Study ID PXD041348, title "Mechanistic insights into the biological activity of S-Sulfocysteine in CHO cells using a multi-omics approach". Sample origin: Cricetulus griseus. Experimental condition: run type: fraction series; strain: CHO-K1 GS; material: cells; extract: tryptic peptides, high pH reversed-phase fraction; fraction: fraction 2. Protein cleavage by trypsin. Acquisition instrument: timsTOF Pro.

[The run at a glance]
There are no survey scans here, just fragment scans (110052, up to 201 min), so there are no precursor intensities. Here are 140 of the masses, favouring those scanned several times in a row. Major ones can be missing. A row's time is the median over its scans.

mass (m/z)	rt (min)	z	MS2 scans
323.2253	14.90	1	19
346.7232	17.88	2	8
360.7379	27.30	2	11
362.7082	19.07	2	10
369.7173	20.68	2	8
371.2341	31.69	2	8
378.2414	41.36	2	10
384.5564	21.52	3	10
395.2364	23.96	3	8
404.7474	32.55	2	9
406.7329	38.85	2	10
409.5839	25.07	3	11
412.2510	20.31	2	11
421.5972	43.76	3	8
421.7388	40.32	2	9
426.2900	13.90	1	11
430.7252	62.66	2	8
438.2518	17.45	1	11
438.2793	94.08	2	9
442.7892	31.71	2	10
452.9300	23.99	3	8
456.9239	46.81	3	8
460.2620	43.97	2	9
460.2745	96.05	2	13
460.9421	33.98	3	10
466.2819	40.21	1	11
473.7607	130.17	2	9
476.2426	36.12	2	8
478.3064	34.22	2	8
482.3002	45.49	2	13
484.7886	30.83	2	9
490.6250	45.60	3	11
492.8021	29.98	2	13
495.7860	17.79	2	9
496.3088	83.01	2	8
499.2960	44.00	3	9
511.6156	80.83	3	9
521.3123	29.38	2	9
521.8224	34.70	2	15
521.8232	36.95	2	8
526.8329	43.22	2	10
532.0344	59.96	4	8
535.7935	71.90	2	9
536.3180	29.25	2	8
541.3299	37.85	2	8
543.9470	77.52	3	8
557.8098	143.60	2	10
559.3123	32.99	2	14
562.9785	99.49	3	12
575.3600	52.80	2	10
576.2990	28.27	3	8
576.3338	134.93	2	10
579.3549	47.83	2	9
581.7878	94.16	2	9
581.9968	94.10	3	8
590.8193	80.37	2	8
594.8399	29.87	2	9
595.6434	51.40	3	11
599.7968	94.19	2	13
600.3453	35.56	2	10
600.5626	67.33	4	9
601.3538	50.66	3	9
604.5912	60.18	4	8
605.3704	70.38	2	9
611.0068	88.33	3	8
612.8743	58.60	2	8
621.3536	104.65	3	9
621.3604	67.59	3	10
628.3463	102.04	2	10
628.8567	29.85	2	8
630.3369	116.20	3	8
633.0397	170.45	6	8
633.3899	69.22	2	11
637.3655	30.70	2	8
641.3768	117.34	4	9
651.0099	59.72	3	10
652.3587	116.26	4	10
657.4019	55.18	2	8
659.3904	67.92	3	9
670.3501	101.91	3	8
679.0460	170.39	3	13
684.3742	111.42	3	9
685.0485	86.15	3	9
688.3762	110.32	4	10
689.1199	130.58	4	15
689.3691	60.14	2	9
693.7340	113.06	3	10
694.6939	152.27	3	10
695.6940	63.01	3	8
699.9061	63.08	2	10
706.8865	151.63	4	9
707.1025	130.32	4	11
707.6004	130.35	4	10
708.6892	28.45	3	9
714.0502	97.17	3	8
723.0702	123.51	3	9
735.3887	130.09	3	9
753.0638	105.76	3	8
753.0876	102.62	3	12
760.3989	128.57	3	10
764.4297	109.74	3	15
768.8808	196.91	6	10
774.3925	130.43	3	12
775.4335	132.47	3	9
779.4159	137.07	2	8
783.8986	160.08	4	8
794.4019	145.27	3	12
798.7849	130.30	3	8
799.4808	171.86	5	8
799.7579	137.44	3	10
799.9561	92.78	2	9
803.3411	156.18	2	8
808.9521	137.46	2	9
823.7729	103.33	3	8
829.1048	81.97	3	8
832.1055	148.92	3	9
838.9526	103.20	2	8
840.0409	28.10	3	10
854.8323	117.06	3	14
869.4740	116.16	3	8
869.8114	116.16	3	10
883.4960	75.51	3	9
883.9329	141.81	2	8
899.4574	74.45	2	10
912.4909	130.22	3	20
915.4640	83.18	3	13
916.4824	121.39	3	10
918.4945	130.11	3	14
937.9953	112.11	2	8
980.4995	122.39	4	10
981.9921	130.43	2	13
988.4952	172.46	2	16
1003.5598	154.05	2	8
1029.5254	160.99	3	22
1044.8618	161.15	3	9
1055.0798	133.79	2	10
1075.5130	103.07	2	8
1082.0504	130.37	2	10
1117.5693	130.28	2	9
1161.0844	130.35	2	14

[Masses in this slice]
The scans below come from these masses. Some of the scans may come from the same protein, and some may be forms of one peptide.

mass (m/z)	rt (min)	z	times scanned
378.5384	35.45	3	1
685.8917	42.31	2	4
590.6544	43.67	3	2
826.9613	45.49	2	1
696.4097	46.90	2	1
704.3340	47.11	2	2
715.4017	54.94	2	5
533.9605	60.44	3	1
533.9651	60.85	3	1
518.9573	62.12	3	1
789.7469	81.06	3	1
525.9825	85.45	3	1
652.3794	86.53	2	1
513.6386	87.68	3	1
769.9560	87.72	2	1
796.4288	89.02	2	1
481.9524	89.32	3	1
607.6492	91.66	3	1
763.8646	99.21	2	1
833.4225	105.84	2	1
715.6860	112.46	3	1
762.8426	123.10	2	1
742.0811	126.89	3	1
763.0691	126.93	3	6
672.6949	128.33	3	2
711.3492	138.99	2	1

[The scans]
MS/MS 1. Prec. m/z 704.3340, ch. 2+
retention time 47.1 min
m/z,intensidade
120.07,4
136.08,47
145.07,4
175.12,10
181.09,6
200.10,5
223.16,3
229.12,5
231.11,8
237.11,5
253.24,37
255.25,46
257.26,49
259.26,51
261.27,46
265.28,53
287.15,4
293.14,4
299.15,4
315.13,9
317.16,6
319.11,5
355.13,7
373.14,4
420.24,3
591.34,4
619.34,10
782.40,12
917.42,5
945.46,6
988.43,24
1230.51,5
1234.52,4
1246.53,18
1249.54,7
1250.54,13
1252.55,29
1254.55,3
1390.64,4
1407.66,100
Identified fragments:
175.12: y1
988.43: y7
420.24: b1
619.34: b3
782.40: b4
945.46: b5
591.34: a3
1407.66: p
136.08: imm. Y
Assignment: [TMTpro]-DAQYYC[Carbamidomethyl]QR
ID confidence: very strong, 99%
Source protein: Protein SGT1 homolog (Sugt1, A0A8C2MWC2)

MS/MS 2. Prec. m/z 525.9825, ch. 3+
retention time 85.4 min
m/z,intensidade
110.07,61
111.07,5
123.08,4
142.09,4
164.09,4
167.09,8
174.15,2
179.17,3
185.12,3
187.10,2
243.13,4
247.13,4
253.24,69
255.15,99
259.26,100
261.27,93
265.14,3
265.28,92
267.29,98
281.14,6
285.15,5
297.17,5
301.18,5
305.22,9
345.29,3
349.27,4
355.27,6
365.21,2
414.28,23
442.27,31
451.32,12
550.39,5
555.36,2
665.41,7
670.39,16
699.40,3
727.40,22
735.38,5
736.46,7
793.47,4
Identified fragments:
451.32: y1
550.39: y2
665.41: y3
736.46: y4
442.27: b1
555.36: b2
670.39: b3
727.40: b4
414.28: a1
110.07: imm. H
305.22: tag ion
Assignment: [TMTpro]-HLDGIADVK[TMTpro]
ID confidence: very strong, 99%
Source protein: Protein SGT1 homolog (Sugt1, A0A8C2MWC2)

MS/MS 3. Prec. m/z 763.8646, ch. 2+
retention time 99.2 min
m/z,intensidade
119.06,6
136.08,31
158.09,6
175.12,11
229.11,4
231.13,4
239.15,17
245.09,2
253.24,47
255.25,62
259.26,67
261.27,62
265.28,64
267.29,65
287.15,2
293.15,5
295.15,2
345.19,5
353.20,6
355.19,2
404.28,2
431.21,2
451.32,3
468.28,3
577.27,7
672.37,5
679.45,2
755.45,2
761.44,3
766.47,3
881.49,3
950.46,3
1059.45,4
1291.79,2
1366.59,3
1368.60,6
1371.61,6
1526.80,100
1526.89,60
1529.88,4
Identified fragments:
175.12: y1
577.27: y4
1059.45: y8
468.28: b1
672.37: b3
950.46: b5
158.09: y1-NH3
431.21: y3-NH3
136.08: imm. Y
Assignment: [TMTpro]-YGFYDEC[Carbamidomethyl]LR
ID confidence: moderate, 65%
Source protein: Serine/threonine-protein phosphatase (I79_005760, G3H627), if the peptide is right

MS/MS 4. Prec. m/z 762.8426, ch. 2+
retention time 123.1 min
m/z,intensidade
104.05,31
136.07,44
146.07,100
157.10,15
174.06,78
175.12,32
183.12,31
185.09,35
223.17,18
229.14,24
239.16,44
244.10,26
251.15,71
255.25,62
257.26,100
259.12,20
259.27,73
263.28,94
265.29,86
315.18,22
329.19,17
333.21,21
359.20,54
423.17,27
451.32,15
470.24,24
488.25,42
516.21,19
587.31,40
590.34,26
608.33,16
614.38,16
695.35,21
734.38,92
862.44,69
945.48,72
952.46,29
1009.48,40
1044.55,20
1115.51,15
Identified fragments:
175.12: y1
359.20: y3
488.25: y4
587.31: y5
734.38: y6
862.44: y7
1009.48: y8
174.06: b1
516.21: b4
470.24: y4-H2O
945.48: y8-CH4SO
1044.55: y9-CH4SO
104.05: imm. M
Assignment: [Acetyl]-MDQVM[Oxidation]QFVEPSR
ID confidence: very strong, 99%
Source protein: Protein transport protein Sec61 subunit gamma (H671_7g18192, A0A061HX33)

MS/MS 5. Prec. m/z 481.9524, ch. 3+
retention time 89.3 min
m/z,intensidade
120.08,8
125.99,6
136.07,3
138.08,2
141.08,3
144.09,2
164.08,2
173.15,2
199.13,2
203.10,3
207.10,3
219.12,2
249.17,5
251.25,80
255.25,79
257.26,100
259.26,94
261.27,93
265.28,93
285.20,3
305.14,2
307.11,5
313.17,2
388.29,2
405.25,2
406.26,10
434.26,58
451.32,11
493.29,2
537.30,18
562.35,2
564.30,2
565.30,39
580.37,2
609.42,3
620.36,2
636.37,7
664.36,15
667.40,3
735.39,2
Identified fragments:
451.32: y1
580.37: y2
667.40: y3
434.26: b1
565.30: b2
664.36: b3
562.35: y2-H2O
406.26: a1
537.30: a2
636.37: a3
Assignment: [TMTpro]-EMVLSEK[TMTpro]
ID confidence: very strong, 98%
Source protein: Transcriptional regulator ATRX (I79_012480, G3HNY0)

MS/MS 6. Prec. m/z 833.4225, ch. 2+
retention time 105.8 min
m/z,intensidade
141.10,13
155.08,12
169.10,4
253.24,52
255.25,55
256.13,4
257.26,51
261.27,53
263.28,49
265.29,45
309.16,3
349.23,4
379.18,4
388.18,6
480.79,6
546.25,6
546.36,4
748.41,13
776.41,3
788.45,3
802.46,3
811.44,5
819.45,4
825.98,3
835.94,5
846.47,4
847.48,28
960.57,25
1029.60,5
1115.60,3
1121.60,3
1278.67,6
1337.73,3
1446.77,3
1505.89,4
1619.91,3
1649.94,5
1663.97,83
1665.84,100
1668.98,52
Identified fragments:
388.18: y4
546.25: y6
546.36: b2
748.41: b4
847.48: b5
960.57: b6
1278.67: b9
1446.77: b11
1665.84: p
Assignment: [TMTpro]-LQSDVLC[Carbamidomethyl]TGPASN
ID confidence: strong, 85%
Source protein: DENN domain-containing protein 5A (H671_3g11221, A0A061I771)

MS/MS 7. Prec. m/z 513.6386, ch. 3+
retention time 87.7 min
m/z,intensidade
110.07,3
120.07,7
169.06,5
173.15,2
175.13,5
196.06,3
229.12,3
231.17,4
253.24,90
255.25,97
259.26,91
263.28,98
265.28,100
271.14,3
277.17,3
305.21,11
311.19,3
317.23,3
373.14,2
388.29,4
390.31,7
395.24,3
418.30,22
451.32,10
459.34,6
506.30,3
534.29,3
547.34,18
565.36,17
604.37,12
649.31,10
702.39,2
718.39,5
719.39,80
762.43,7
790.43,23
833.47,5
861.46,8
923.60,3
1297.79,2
Identified fragments:
451.32: y1
565.36: y2
418.30: b1
547.34: b2
604.37: b3
719.39: b4
790.43: b5
861.46: b6
390.31: a1
762.43: a5
833.47: a6
373.14: int EGDA
305.21: tag ion
Assignment: [TMTpro]-LEGDAALNK[TMTpro]
ID confidence: very strong, 99%
Source protein: Protein SGT1 homolog (Sugt1, A0A8C2MWC2)

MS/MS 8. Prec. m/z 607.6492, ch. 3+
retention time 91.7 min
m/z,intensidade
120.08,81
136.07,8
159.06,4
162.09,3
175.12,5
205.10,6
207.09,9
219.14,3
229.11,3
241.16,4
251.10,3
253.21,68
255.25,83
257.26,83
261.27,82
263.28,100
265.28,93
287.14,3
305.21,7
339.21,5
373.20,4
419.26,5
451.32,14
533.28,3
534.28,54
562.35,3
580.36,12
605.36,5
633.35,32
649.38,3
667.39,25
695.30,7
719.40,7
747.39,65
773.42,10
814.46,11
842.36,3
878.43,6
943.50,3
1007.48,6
Identified fragments:
451.32: y1
580.36: y2
667.39: y3
814.46: y4
943.50: y5
419.26: b1
534.28: b2
633.35: b3
747.39: b4
878.43: b5
1007.48: b6
562.35: y2-H2O
649.38: y3-H2O
719.40: a4
120.08: imm. F
305.21: tag ion
Assignment: [TMTpro]-NDVNMEFSEK[TMTpro]
ID confidence: very strong, 99%
Source protein: Protein SGT1 homolog (Sugt1, A0A8C2MWC2)

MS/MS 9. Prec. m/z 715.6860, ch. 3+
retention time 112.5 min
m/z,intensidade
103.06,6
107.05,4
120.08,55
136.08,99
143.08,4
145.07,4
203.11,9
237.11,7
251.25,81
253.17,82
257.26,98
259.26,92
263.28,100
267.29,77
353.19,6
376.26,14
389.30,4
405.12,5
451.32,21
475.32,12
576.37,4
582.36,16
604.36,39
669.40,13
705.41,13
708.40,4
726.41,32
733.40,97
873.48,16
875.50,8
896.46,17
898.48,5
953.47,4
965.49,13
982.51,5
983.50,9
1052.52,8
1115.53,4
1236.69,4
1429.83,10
Identified fragments: nothing assigned
Assignment: unknown

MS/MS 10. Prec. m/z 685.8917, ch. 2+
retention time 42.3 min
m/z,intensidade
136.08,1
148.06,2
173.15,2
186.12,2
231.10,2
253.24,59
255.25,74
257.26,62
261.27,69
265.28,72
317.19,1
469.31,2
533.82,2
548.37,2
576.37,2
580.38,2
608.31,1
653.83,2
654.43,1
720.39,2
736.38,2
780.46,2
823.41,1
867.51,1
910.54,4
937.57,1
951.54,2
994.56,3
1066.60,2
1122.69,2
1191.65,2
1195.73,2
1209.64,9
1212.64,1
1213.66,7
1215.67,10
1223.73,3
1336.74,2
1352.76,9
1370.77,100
Identified fragments:
548.37: y2
951.54: y6
608.31: b3
736.38: b4
823.41: b5
1370.77: p
Assignment: [TMTpro]-DSTQSPK[TMTpro]
ID confidence: strong, 90%
Source protein: Rab11 family-interacting protein 5 (I79_016037, G3HYB3)

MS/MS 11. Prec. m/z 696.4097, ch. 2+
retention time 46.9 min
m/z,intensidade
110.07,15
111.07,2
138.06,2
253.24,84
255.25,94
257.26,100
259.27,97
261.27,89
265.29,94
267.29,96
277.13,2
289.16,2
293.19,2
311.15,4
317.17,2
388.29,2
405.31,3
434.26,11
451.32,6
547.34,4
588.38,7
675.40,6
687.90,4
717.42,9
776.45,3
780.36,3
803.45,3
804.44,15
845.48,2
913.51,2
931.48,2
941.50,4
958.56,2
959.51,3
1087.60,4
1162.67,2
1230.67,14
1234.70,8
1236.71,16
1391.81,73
Identified fragments: nothing assigned
Assignment: unassigned

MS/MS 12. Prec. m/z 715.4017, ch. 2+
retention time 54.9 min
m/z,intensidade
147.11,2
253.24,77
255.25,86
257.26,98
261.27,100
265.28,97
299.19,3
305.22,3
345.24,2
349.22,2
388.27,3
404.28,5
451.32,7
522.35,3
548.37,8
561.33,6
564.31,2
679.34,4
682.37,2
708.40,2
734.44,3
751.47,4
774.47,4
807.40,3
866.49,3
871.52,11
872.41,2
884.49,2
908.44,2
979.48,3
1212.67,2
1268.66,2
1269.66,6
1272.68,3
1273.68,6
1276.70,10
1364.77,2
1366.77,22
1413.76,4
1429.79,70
Identified fragments:
451.32: y1
522.35: y2
751.47: y4
866.49: y5
404.28: b1
564.31: b2
679.34: b3
807.40: b4
908.44: b5
979.48: b6
734.44: y4-NH3
1429.79: p
Assignment: [TMTpro]-VC[Carbamidomethyl]DQTAK[TMTpro]
ID confidence: strong, 90%
Source protein: Transcriptional regulator ATRX (I79_012480, G3HNY0)

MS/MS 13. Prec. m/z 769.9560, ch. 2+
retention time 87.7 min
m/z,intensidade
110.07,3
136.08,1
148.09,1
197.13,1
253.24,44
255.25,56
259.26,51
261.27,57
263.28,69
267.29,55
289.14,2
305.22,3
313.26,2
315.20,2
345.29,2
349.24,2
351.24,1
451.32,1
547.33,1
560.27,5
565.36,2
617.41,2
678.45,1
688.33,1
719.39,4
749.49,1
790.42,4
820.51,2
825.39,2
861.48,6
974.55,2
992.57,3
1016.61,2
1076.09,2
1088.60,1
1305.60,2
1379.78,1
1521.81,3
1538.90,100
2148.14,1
Same neutral mass as scan 7, at another charge and at about the same time. Shared peaks include scan 7's b4, b5, b6, y1 and y2.
Identified fragments:
451.32: y1
565.36: y2
678.45: y3
749.49: y4
820.51: y5
992.57: y7
719.39: b4
790.42: b5
861.48: b6
974.55: b7
1088.60: b8
305.22: tag ion
Assignment: [TMTpro]-LEGDAALNK[TMTpro]
ID confidence: strong, 90%
Source protein: Protein SGT1 homolog (Sugt1, A0A8C2MWC2)

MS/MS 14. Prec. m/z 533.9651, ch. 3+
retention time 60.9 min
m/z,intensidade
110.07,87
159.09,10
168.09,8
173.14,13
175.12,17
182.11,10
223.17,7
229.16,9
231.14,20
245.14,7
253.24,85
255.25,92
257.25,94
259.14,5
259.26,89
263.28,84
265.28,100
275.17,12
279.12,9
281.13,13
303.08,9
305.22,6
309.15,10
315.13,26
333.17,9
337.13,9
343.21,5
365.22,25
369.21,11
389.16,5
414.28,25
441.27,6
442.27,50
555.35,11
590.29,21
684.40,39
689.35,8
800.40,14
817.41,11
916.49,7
Identified fragments:
175.12: y1
590.29: y5
689.35: y6
817.41: y7
916.49: y8
442.27: b1
555.35: b2
684.40: b3
259.14: y2-NH3
800.40: y7-NH3
414.28: a1
315.13: int GQE
110.07: imm. H
Assignment: [TMTpro]-HIEVQVGQETR
ID confidence: very strong, 99%
Source protein: Protein transport protein Sec61 subunit gamma (H671_7g18192, A0A061HX33)

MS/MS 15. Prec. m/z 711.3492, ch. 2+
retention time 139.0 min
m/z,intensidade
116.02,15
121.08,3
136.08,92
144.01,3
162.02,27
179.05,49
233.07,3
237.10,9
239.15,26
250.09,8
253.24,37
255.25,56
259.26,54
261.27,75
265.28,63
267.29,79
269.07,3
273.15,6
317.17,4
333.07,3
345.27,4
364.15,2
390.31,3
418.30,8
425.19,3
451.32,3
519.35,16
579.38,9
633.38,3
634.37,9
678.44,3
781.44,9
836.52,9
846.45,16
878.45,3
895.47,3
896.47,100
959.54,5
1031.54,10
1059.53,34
Identified fragments:
179.05: y1
250.09: y2
418.30: b1
519.35: b2
781.44: b4
896.47: b5
1059.53: b6
878.45: b5-H2O
390.31: a1
1031.54: a6
364.15: int TFD
136.08: imm. Y
Assignment: [TMTpro]-ITFDDYIAC[Carbamidomethyl]
ID confidence: very strong, 99%
Source protein: Sorcin (SRI, P05044)

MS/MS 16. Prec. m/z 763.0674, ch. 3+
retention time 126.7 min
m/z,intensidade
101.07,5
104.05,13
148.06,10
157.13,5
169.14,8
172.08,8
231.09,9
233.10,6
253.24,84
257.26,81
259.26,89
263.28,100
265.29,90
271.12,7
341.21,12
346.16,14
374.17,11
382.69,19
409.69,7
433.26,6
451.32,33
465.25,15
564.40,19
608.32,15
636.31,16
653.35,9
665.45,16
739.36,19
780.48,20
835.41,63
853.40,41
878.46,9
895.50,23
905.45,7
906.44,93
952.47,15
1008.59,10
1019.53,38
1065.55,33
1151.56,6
Identified fragments:
451.32: y1
564.40: y2
665.45: y3
780.48: y4
895.50: y5
1008.59: y6
465.25: b1
636.31: b3
835.41: b5
906.44: b6
1019.53: b7
608.32: a3
374.17: int IME
101.07: imm. Q
104.05: imm. M
Assignment: [TMTpro]-C[Carbamidomethyl]GNQAAIMELDDTLK[TMTpro]
ID confidence: very strong, 99%
Source protein: Serine/threonine-protein phosphatase (I79_005760, G3H627)

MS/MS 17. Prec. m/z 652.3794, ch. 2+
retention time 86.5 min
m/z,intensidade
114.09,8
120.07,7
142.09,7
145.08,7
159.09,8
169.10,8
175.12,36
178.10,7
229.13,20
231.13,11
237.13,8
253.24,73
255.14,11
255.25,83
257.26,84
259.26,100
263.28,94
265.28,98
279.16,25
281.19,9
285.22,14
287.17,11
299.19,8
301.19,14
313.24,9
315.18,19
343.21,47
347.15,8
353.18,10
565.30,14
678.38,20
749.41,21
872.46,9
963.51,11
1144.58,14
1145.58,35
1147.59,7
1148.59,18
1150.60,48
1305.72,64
Identified fragments: nothing assigned
Assignment: no reliable match
Part of the spectrum fits: [TMTpro]-EMLAVDAPR/2 at m/z 653.36, with y1 175.12, y3 343.21, b2 565.30, b3 678.38, b4 749.41, y8 872.46, b6 963.51

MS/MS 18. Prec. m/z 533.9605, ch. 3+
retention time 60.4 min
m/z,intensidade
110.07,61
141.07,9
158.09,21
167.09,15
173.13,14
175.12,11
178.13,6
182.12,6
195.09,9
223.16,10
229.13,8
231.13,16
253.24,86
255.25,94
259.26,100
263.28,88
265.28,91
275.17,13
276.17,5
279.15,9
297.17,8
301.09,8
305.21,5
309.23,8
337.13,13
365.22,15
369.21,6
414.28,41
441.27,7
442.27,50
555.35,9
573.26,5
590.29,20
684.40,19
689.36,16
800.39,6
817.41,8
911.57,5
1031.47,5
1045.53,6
Same precursor as scan 14 and at about the same time. Shared peaks include scan 14's b1, b2, b3, y5, y6 and y7.
Identified fragments:
276.17: y2
590.29: y5
689.36: y6
817.41: y7
1045.53: y9
442.27: b1
555.35: b2
684.40: b3
158.09: y1-NH3
573.26: y5-NH3
800.39: y7-NH3
414.28: a1
110.07: imm. H
305.21: tag ion
Assignment: [TMTpro]-HIEVQVGQETR
ID confidence: very strong, 99%
Source protein: Protein transport protein Sec61 subunit gamma (H671_7g18192, A0A061HX33)

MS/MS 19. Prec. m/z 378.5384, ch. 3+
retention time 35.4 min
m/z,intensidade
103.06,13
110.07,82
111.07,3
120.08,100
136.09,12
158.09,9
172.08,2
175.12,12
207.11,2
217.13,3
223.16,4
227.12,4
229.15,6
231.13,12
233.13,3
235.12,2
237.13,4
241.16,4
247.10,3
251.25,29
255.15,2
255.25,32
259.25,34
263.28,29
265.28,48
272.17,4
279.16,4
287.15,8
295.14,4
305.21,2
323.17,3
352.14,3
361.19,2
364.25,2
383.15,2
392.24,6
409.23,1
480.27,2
Identified fragments:
175.12: y1
272.17: y2
409.23: y3
480.27: y4
392.24: b1
158.09: y1-NH3
255.15: y2-NH3
364.25: a1
235.12: int HP
110.07: imm. H
120.08: imm. F
305.21: tag ion
111.07: imm. H isotope
Assignment: [TMTpro]-SFDAHPR
ID confidence: very strong, 98%
Source protein: Protein transport protein Sec61 subunit gamma (H671_7g18192, A0A061HX33)

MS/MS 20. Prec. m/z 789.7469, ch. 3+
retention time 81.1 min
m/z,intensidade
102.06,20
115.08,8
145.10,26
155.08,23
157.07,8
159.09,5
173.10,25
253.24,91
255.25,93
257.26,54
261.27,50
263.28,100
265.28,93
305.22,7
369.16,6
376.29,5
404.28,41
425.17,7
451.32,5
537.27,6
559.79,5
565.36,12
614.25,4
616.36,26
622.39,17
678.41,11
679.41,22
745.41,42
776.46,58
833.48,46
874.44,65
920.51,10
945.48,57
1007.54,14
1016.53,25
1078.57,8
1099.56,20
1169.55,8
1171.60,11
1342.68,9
Identified fragments:
451.32: y1
565.36: y2
622.39: y3
679.41: y4
776.46: y5
833.48: y6
920.51: y7
1007.54: y8
1078.57: y9
404.28: b1
616.36: b3
745.41: b4
874.44: b5
945.48: b6
1016.53: b7
1099.56: b8-H2O
1342.68: b11-H2O
376.29: a1
155.08: int GP
102.06: imm. E
Assignment: [TMTpro]-VPDEEAATATASSGPGGNK[TMTpro]
ID confidence: very strong, 99%
Source protein: Nicotinate-nucleotide pyrophosphorylase [carboxylating] (H671_3g9029, A0A061IGR9)

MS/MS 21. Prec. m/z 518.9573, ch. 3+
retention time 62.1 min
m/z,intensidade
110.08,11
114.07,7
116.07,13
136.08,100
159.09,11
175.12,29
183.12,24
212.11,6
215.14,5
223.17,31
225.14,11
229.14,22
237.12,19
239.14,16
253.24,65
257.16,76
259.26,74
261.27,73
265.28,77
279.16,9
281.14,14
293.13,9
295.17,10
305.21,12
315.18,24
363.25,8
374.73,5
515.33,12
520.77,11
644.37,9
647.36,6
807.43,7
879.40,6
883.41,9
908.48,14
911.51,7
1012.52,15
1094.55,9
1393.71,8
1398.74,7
Identified fragments:
175.12: y1
515.33: y4
644.37: y5
807.43: y6
908.48: y7
1094.55: y9
520.77: b6^2+
257.16: y2-NH3
136.08: imm. Y
305.21: tag ion
Assignment: [TMTpro]-RADTYELQVR
ID confidence: very strong, 99%
Source protein: Transcriptional regulator ATRX (I79_012480, G3HNY0)

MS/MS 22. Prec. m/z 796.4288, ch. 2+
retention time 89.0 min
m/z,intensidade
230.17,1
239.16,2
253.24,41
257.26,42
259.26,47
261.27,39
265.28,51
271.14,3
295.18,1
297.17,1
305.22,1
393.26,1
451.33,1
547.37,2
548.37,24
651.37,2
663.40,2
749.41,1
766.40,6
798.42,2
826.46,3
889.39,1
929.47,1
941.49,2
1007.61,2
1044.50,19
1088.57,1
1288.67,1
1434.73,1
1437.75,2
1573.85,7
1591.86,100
Identified fragments:
451.33: y1
548.37: y2
663.40: y3
826.46: y4
941.49: y5
1088.57: y6
651.37: b3
766.40: b4
929.47: b5
1044.50: b6
1591.86: p
Assignment: [TMTpro]-AQFDYDPK[TMTpro]
ID confidence: strong, 90%
Source protein: 55 kDa erythrocyte membrane protein (Mpp1, G3HV90)

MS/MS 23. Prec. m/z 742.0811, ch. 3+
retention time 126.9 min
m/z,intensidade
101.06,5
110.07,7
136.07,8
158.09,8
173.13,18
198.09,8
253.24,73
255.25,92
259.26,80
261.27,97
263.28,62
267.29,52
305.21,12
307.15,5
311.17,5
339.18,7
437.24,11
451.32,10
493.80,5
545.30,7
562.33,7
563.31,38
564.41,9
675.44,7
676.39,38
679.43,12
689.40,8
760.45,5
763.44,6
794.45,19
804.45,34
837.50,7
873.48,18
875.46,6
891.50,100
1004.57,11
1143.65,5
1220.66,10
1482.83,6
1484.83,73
Identified fragments:
451.32: y1
564.41: y2
679.43: y3
794.45: y4
563.31: b3
676.39: b4
804.45: b5
891.50: b6
1004.57: b7
1220.66: b9
493.80: y6-H2O^2+
545.30: b3-H2O
873.48: b6-H2O
305.21: tag ion
Assignment: [TMTpro]-NGSIQSISEIPDDLK[TMTpro]
ID confidence: very strong, 99%
Source protein: Ribonucleoside-diphosphate reductase (Rrm1, G3I3B7)

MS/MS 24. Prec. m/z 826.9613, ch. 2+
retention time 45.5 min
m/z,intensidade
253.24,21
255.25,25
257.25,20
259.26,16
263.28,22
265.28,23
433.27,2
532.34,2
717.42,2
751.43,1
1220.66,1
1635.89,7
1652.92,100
Identified fragments:
751.43: y4
1220.66: y9
433.27: b1
532.34: b2
717.42: b4
1652.92: p
Assignment: [TMTpro]-QVANGQGENK[TMTpro]
ID confidence: strong, 90%
Source protein: Protein transport protein Sec61 subunit gamma (H671_7g18192, A0A061HX33)

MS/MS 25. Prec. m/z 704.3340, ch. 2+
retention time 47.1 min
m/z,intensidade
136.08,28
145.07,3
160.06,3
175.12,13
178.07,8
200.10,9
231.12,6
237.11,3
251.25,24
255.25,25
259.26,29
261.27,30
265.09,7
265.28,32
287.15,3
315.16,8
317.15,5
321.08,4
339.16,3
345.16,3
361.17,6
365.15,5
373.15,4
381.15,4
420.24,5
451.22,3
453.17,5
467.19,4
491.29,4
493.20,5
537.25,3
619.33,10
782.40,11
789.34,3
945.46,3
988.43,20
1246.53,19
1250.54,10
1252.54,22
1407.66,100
The same precursor as scan 1 and at about the same time. Recurring here: scan 1's b1, b3, b4, b5, y1 and y7.
Identified fragments:
175.12: y1
789.34: y5
988.43: y7
420.24: b1
491.29: b2
619.33: b3
782.40: b4
945.46: b5
1407.66: p
136.08: imm. Y
Assignment: [TMTpro]-DAQYYC[Carbamidomethyl]QR
ID confidence: very strong, 99%
Source protein: Protein SGT1 homolog (Sugt1, A0A8C2MWC2)

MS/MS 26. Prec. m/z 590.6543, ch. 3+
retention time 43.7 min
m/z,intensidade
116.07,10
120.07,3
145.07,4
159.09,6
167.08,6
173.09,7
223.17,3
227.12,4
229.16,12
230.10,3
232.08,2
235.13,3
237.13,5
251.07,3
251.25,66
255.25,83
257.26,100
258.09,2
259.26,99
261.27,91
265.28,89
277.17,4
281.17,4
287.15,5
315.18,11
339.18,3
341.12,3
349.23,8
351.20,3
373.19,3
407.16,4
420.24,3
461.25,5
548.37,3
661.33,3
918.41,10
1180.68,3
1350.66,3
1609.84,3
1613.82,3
Identified fragments:
461.25: y5
661.33: y7
918.41: y9
420.24: b1
1180.68: b5
315.18: y3-H2O
373.19: y4-NH3
Assignment: [TMTpro]-DK[TMTpro]PC[Carbamidomethyl]AEAGSAR
ID confidence: strong, 90%
Source protein: DENN domain-containing protein 5A (H671_3g11221, A0A061I771)

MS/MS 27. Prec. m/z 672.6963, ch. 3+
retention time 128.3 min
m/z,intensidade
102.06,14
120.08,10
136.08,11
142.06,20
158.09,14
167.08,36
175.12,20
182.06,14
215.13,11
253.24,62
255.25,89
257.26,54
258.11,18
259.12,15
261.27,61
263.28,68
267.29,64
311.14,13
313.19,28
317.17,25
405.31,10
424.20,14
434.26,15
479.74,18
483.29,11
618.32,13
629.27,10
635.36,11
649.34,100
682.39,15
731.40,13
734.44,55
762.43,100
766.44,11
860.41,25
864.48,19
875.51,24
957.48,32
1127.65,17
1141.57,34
Identified fragments:
175.12: y1
731.40: y5
860.41: y6
957.48: y7
1141.57: y9
434.26: b1
649.34: b4
762.43: b5
875.51: b6
158.09: y1-NH3
734.44: a5
Assignment: [TMTpro]-ESAGLIPSPELQEWR
ID confidence: very strong, 99%
Source protein: 55 kDa erythrocyte membrane protein (Mpp1, G3HV90)

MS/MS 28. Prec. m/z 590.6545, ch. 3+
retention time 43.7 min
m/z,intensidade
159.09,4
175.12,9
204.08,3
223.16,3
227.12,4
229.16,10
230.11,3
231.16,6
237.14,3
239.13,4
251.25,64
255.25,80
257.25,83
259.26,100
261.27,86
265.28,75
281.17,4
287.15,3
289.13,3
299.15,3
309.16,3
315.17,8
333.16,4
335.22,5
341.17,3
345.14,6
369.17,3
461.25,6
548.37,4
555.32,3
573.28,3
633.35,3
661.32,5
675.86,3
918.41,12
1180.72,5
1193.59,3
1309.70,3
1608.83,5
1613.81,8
The same precursor as scan 26 and at about the same time. Recurring here: that scan's y5, y7 and y9.
Identified fragments:
175.12: y1
461.25: y5
661.32: y7
918.41: y9
675.86: y10^2+
555.32: b4^2+
1309.70: b6
315.17: y3-H2O
Assignment: [TMTpro]-DK[TMTpro]PC[Carbamidomethyl]AEAGSAR
ID confidence: strong, 90%
Source protein: DENN domain-containing protein 5A (H671_3g11221, A0A061I771)

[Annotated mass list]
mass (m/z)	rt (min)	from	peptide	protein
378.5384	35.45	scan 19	[TMTpro]-SFDAHPR	Protein transport protein Sec61 subunit gamma (A0A061HX33)
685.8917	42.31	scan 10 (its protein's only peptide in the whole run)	[TMTpro]-DSTQSPK[TMTpro]	Rab11 family-interacting protein 5 (G3HYB3) (rests on one peptide)
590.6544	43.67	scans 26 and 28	[TMTpro]-DK[TMTpro]PC[Carbamidomethyl]AEAGSAR	DENN domain-containing protein 5A (A0A061I771)
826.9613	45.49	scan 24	[TMTpro]-QVANGQGENK[TMTpro]	Protein transport protein Sec61 subunit gamma (A0A061HX33)
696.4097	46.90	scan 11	not assigned	-
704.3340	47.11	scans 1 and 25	[TMTpro]-DAQYYC[Carbamidomethyl]QR	Sugt1
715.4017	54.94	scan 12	[TMTpro]-VC[Carbamidomethyl]DQTAK[TMTpro]	Transcriptional regulator ATRX (G3HNY0)
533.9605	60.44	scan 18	[TMTpro]-HIEVQVGQETR	Protein transport protein Sec61 subunit gamma (A0A061HX33)
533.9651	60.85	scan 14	[TMTpro]-HIEVQVGQETR	Protein transport protein Sec61 subunit gamma (A0A061HX33)
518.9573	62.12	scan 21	[TMTpro]-RADTYELQVR	Transcriptional regulator ATRX (G3HNY0)
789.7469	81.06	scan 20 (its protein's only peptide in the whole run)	[TMTpro]-VPDEEAATATASSGPGGNK[TMTpro]	Nicotinate-nucleotide pyrophosphorylase [carboxylating] (A0A061IGR9) (rests on one peptide)
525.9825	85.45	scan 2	[TMTpro]-HLDGIADVK[TMTpro]	Sugt1
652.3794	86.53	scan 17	not assigned	-
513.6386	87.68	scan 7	[TMTpro]-LEGDAALNK[TMTpro]	Sugt1
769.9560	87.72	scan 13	[TMTpro]-LEGDAALNK[TMTpro]	Sugt1
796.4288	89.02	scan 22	[TMTpro]-AQFDYDPK[TMTpro]	Mpp1
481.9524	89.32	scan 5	[TMTpro]-EMVLSEK[TMTpro]	Transcriptional regulator ATRX (G3HNY0)
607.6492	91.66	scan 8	[TMTpro]-NDVNMEFSEK[TMTpro]	Sugt1
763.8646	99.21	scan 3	[TMTpro]-YGFYDEC[Carbamidomethyl]LR (uncertain)	Serine/threonine-protein phosphatase (G3H627), if the peptide is right
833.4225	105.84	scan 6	[TMTpro]-LQSDVLC[Carbamidomethyl]TGPASN	DENN domain-containing protein 5A (A0A061I771)
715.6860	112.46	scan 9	not assigned	-
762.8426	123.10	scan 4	[Acetyl]-MDQVM[Oxidation]QFVEPSR	Protein transport protein Sec61 subunit gamma (A0A061HX33)
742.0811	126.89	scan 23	[TMTpro]-NGSIQSISEIPDDLK[TMTpro]	Rrm1
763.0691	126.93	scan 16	[TMTpro]-C[Carbamidomethyl]GNQAAIMELDDTLK[TMTpro]	Serine/threonine-protein phosphatase (G3H627)
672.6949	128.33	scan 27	[TMTpro]-ESAGLIPSPELQEWR	Mpp1
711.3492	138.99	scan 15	[TMTpro]-ITFDDYIAC[Carbamidomethyl]	SRI

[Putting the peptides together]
- Scans 1, 2, 7, 8, 13 and 25: 4 peptides of Protein SGT1 homolog (Sugt1, A0A8C2MWC2). These scans cover residues 44-51, 61-69, 166-175 and 274-282 of its 336 residues.
- Scans 4, 14, 18, 19 and 24: 4 peptides of Protein transport protein Sec61 subunit gamma (H671_7g18192, A0A061HX33). These scans cover residues 1-12, 300-310, 640-649 and 1077-1083 of its 1247 residues.
- Scans 5, 12 and 21: 3 peptides of Transcriptional regulator ATRX (I79_012480, G3HNY0). These scans cover residues 34-40, 150-159 and 413-419 of its 2344 residues.
- Scans 6, 26 and 28: 2 peptides of DENN domain-containing protein 5A (H671_3g11221, A0A061I771). These scans cover residues 59-69 and 961-973 of its 1575 residues.
- Scans 22 and 27: 2 peptides of 55 kDa erythrocyte membrane protein (Mpp1, G3HV90). These scans cover residues 165-172 and 213-227 of its 466 residues.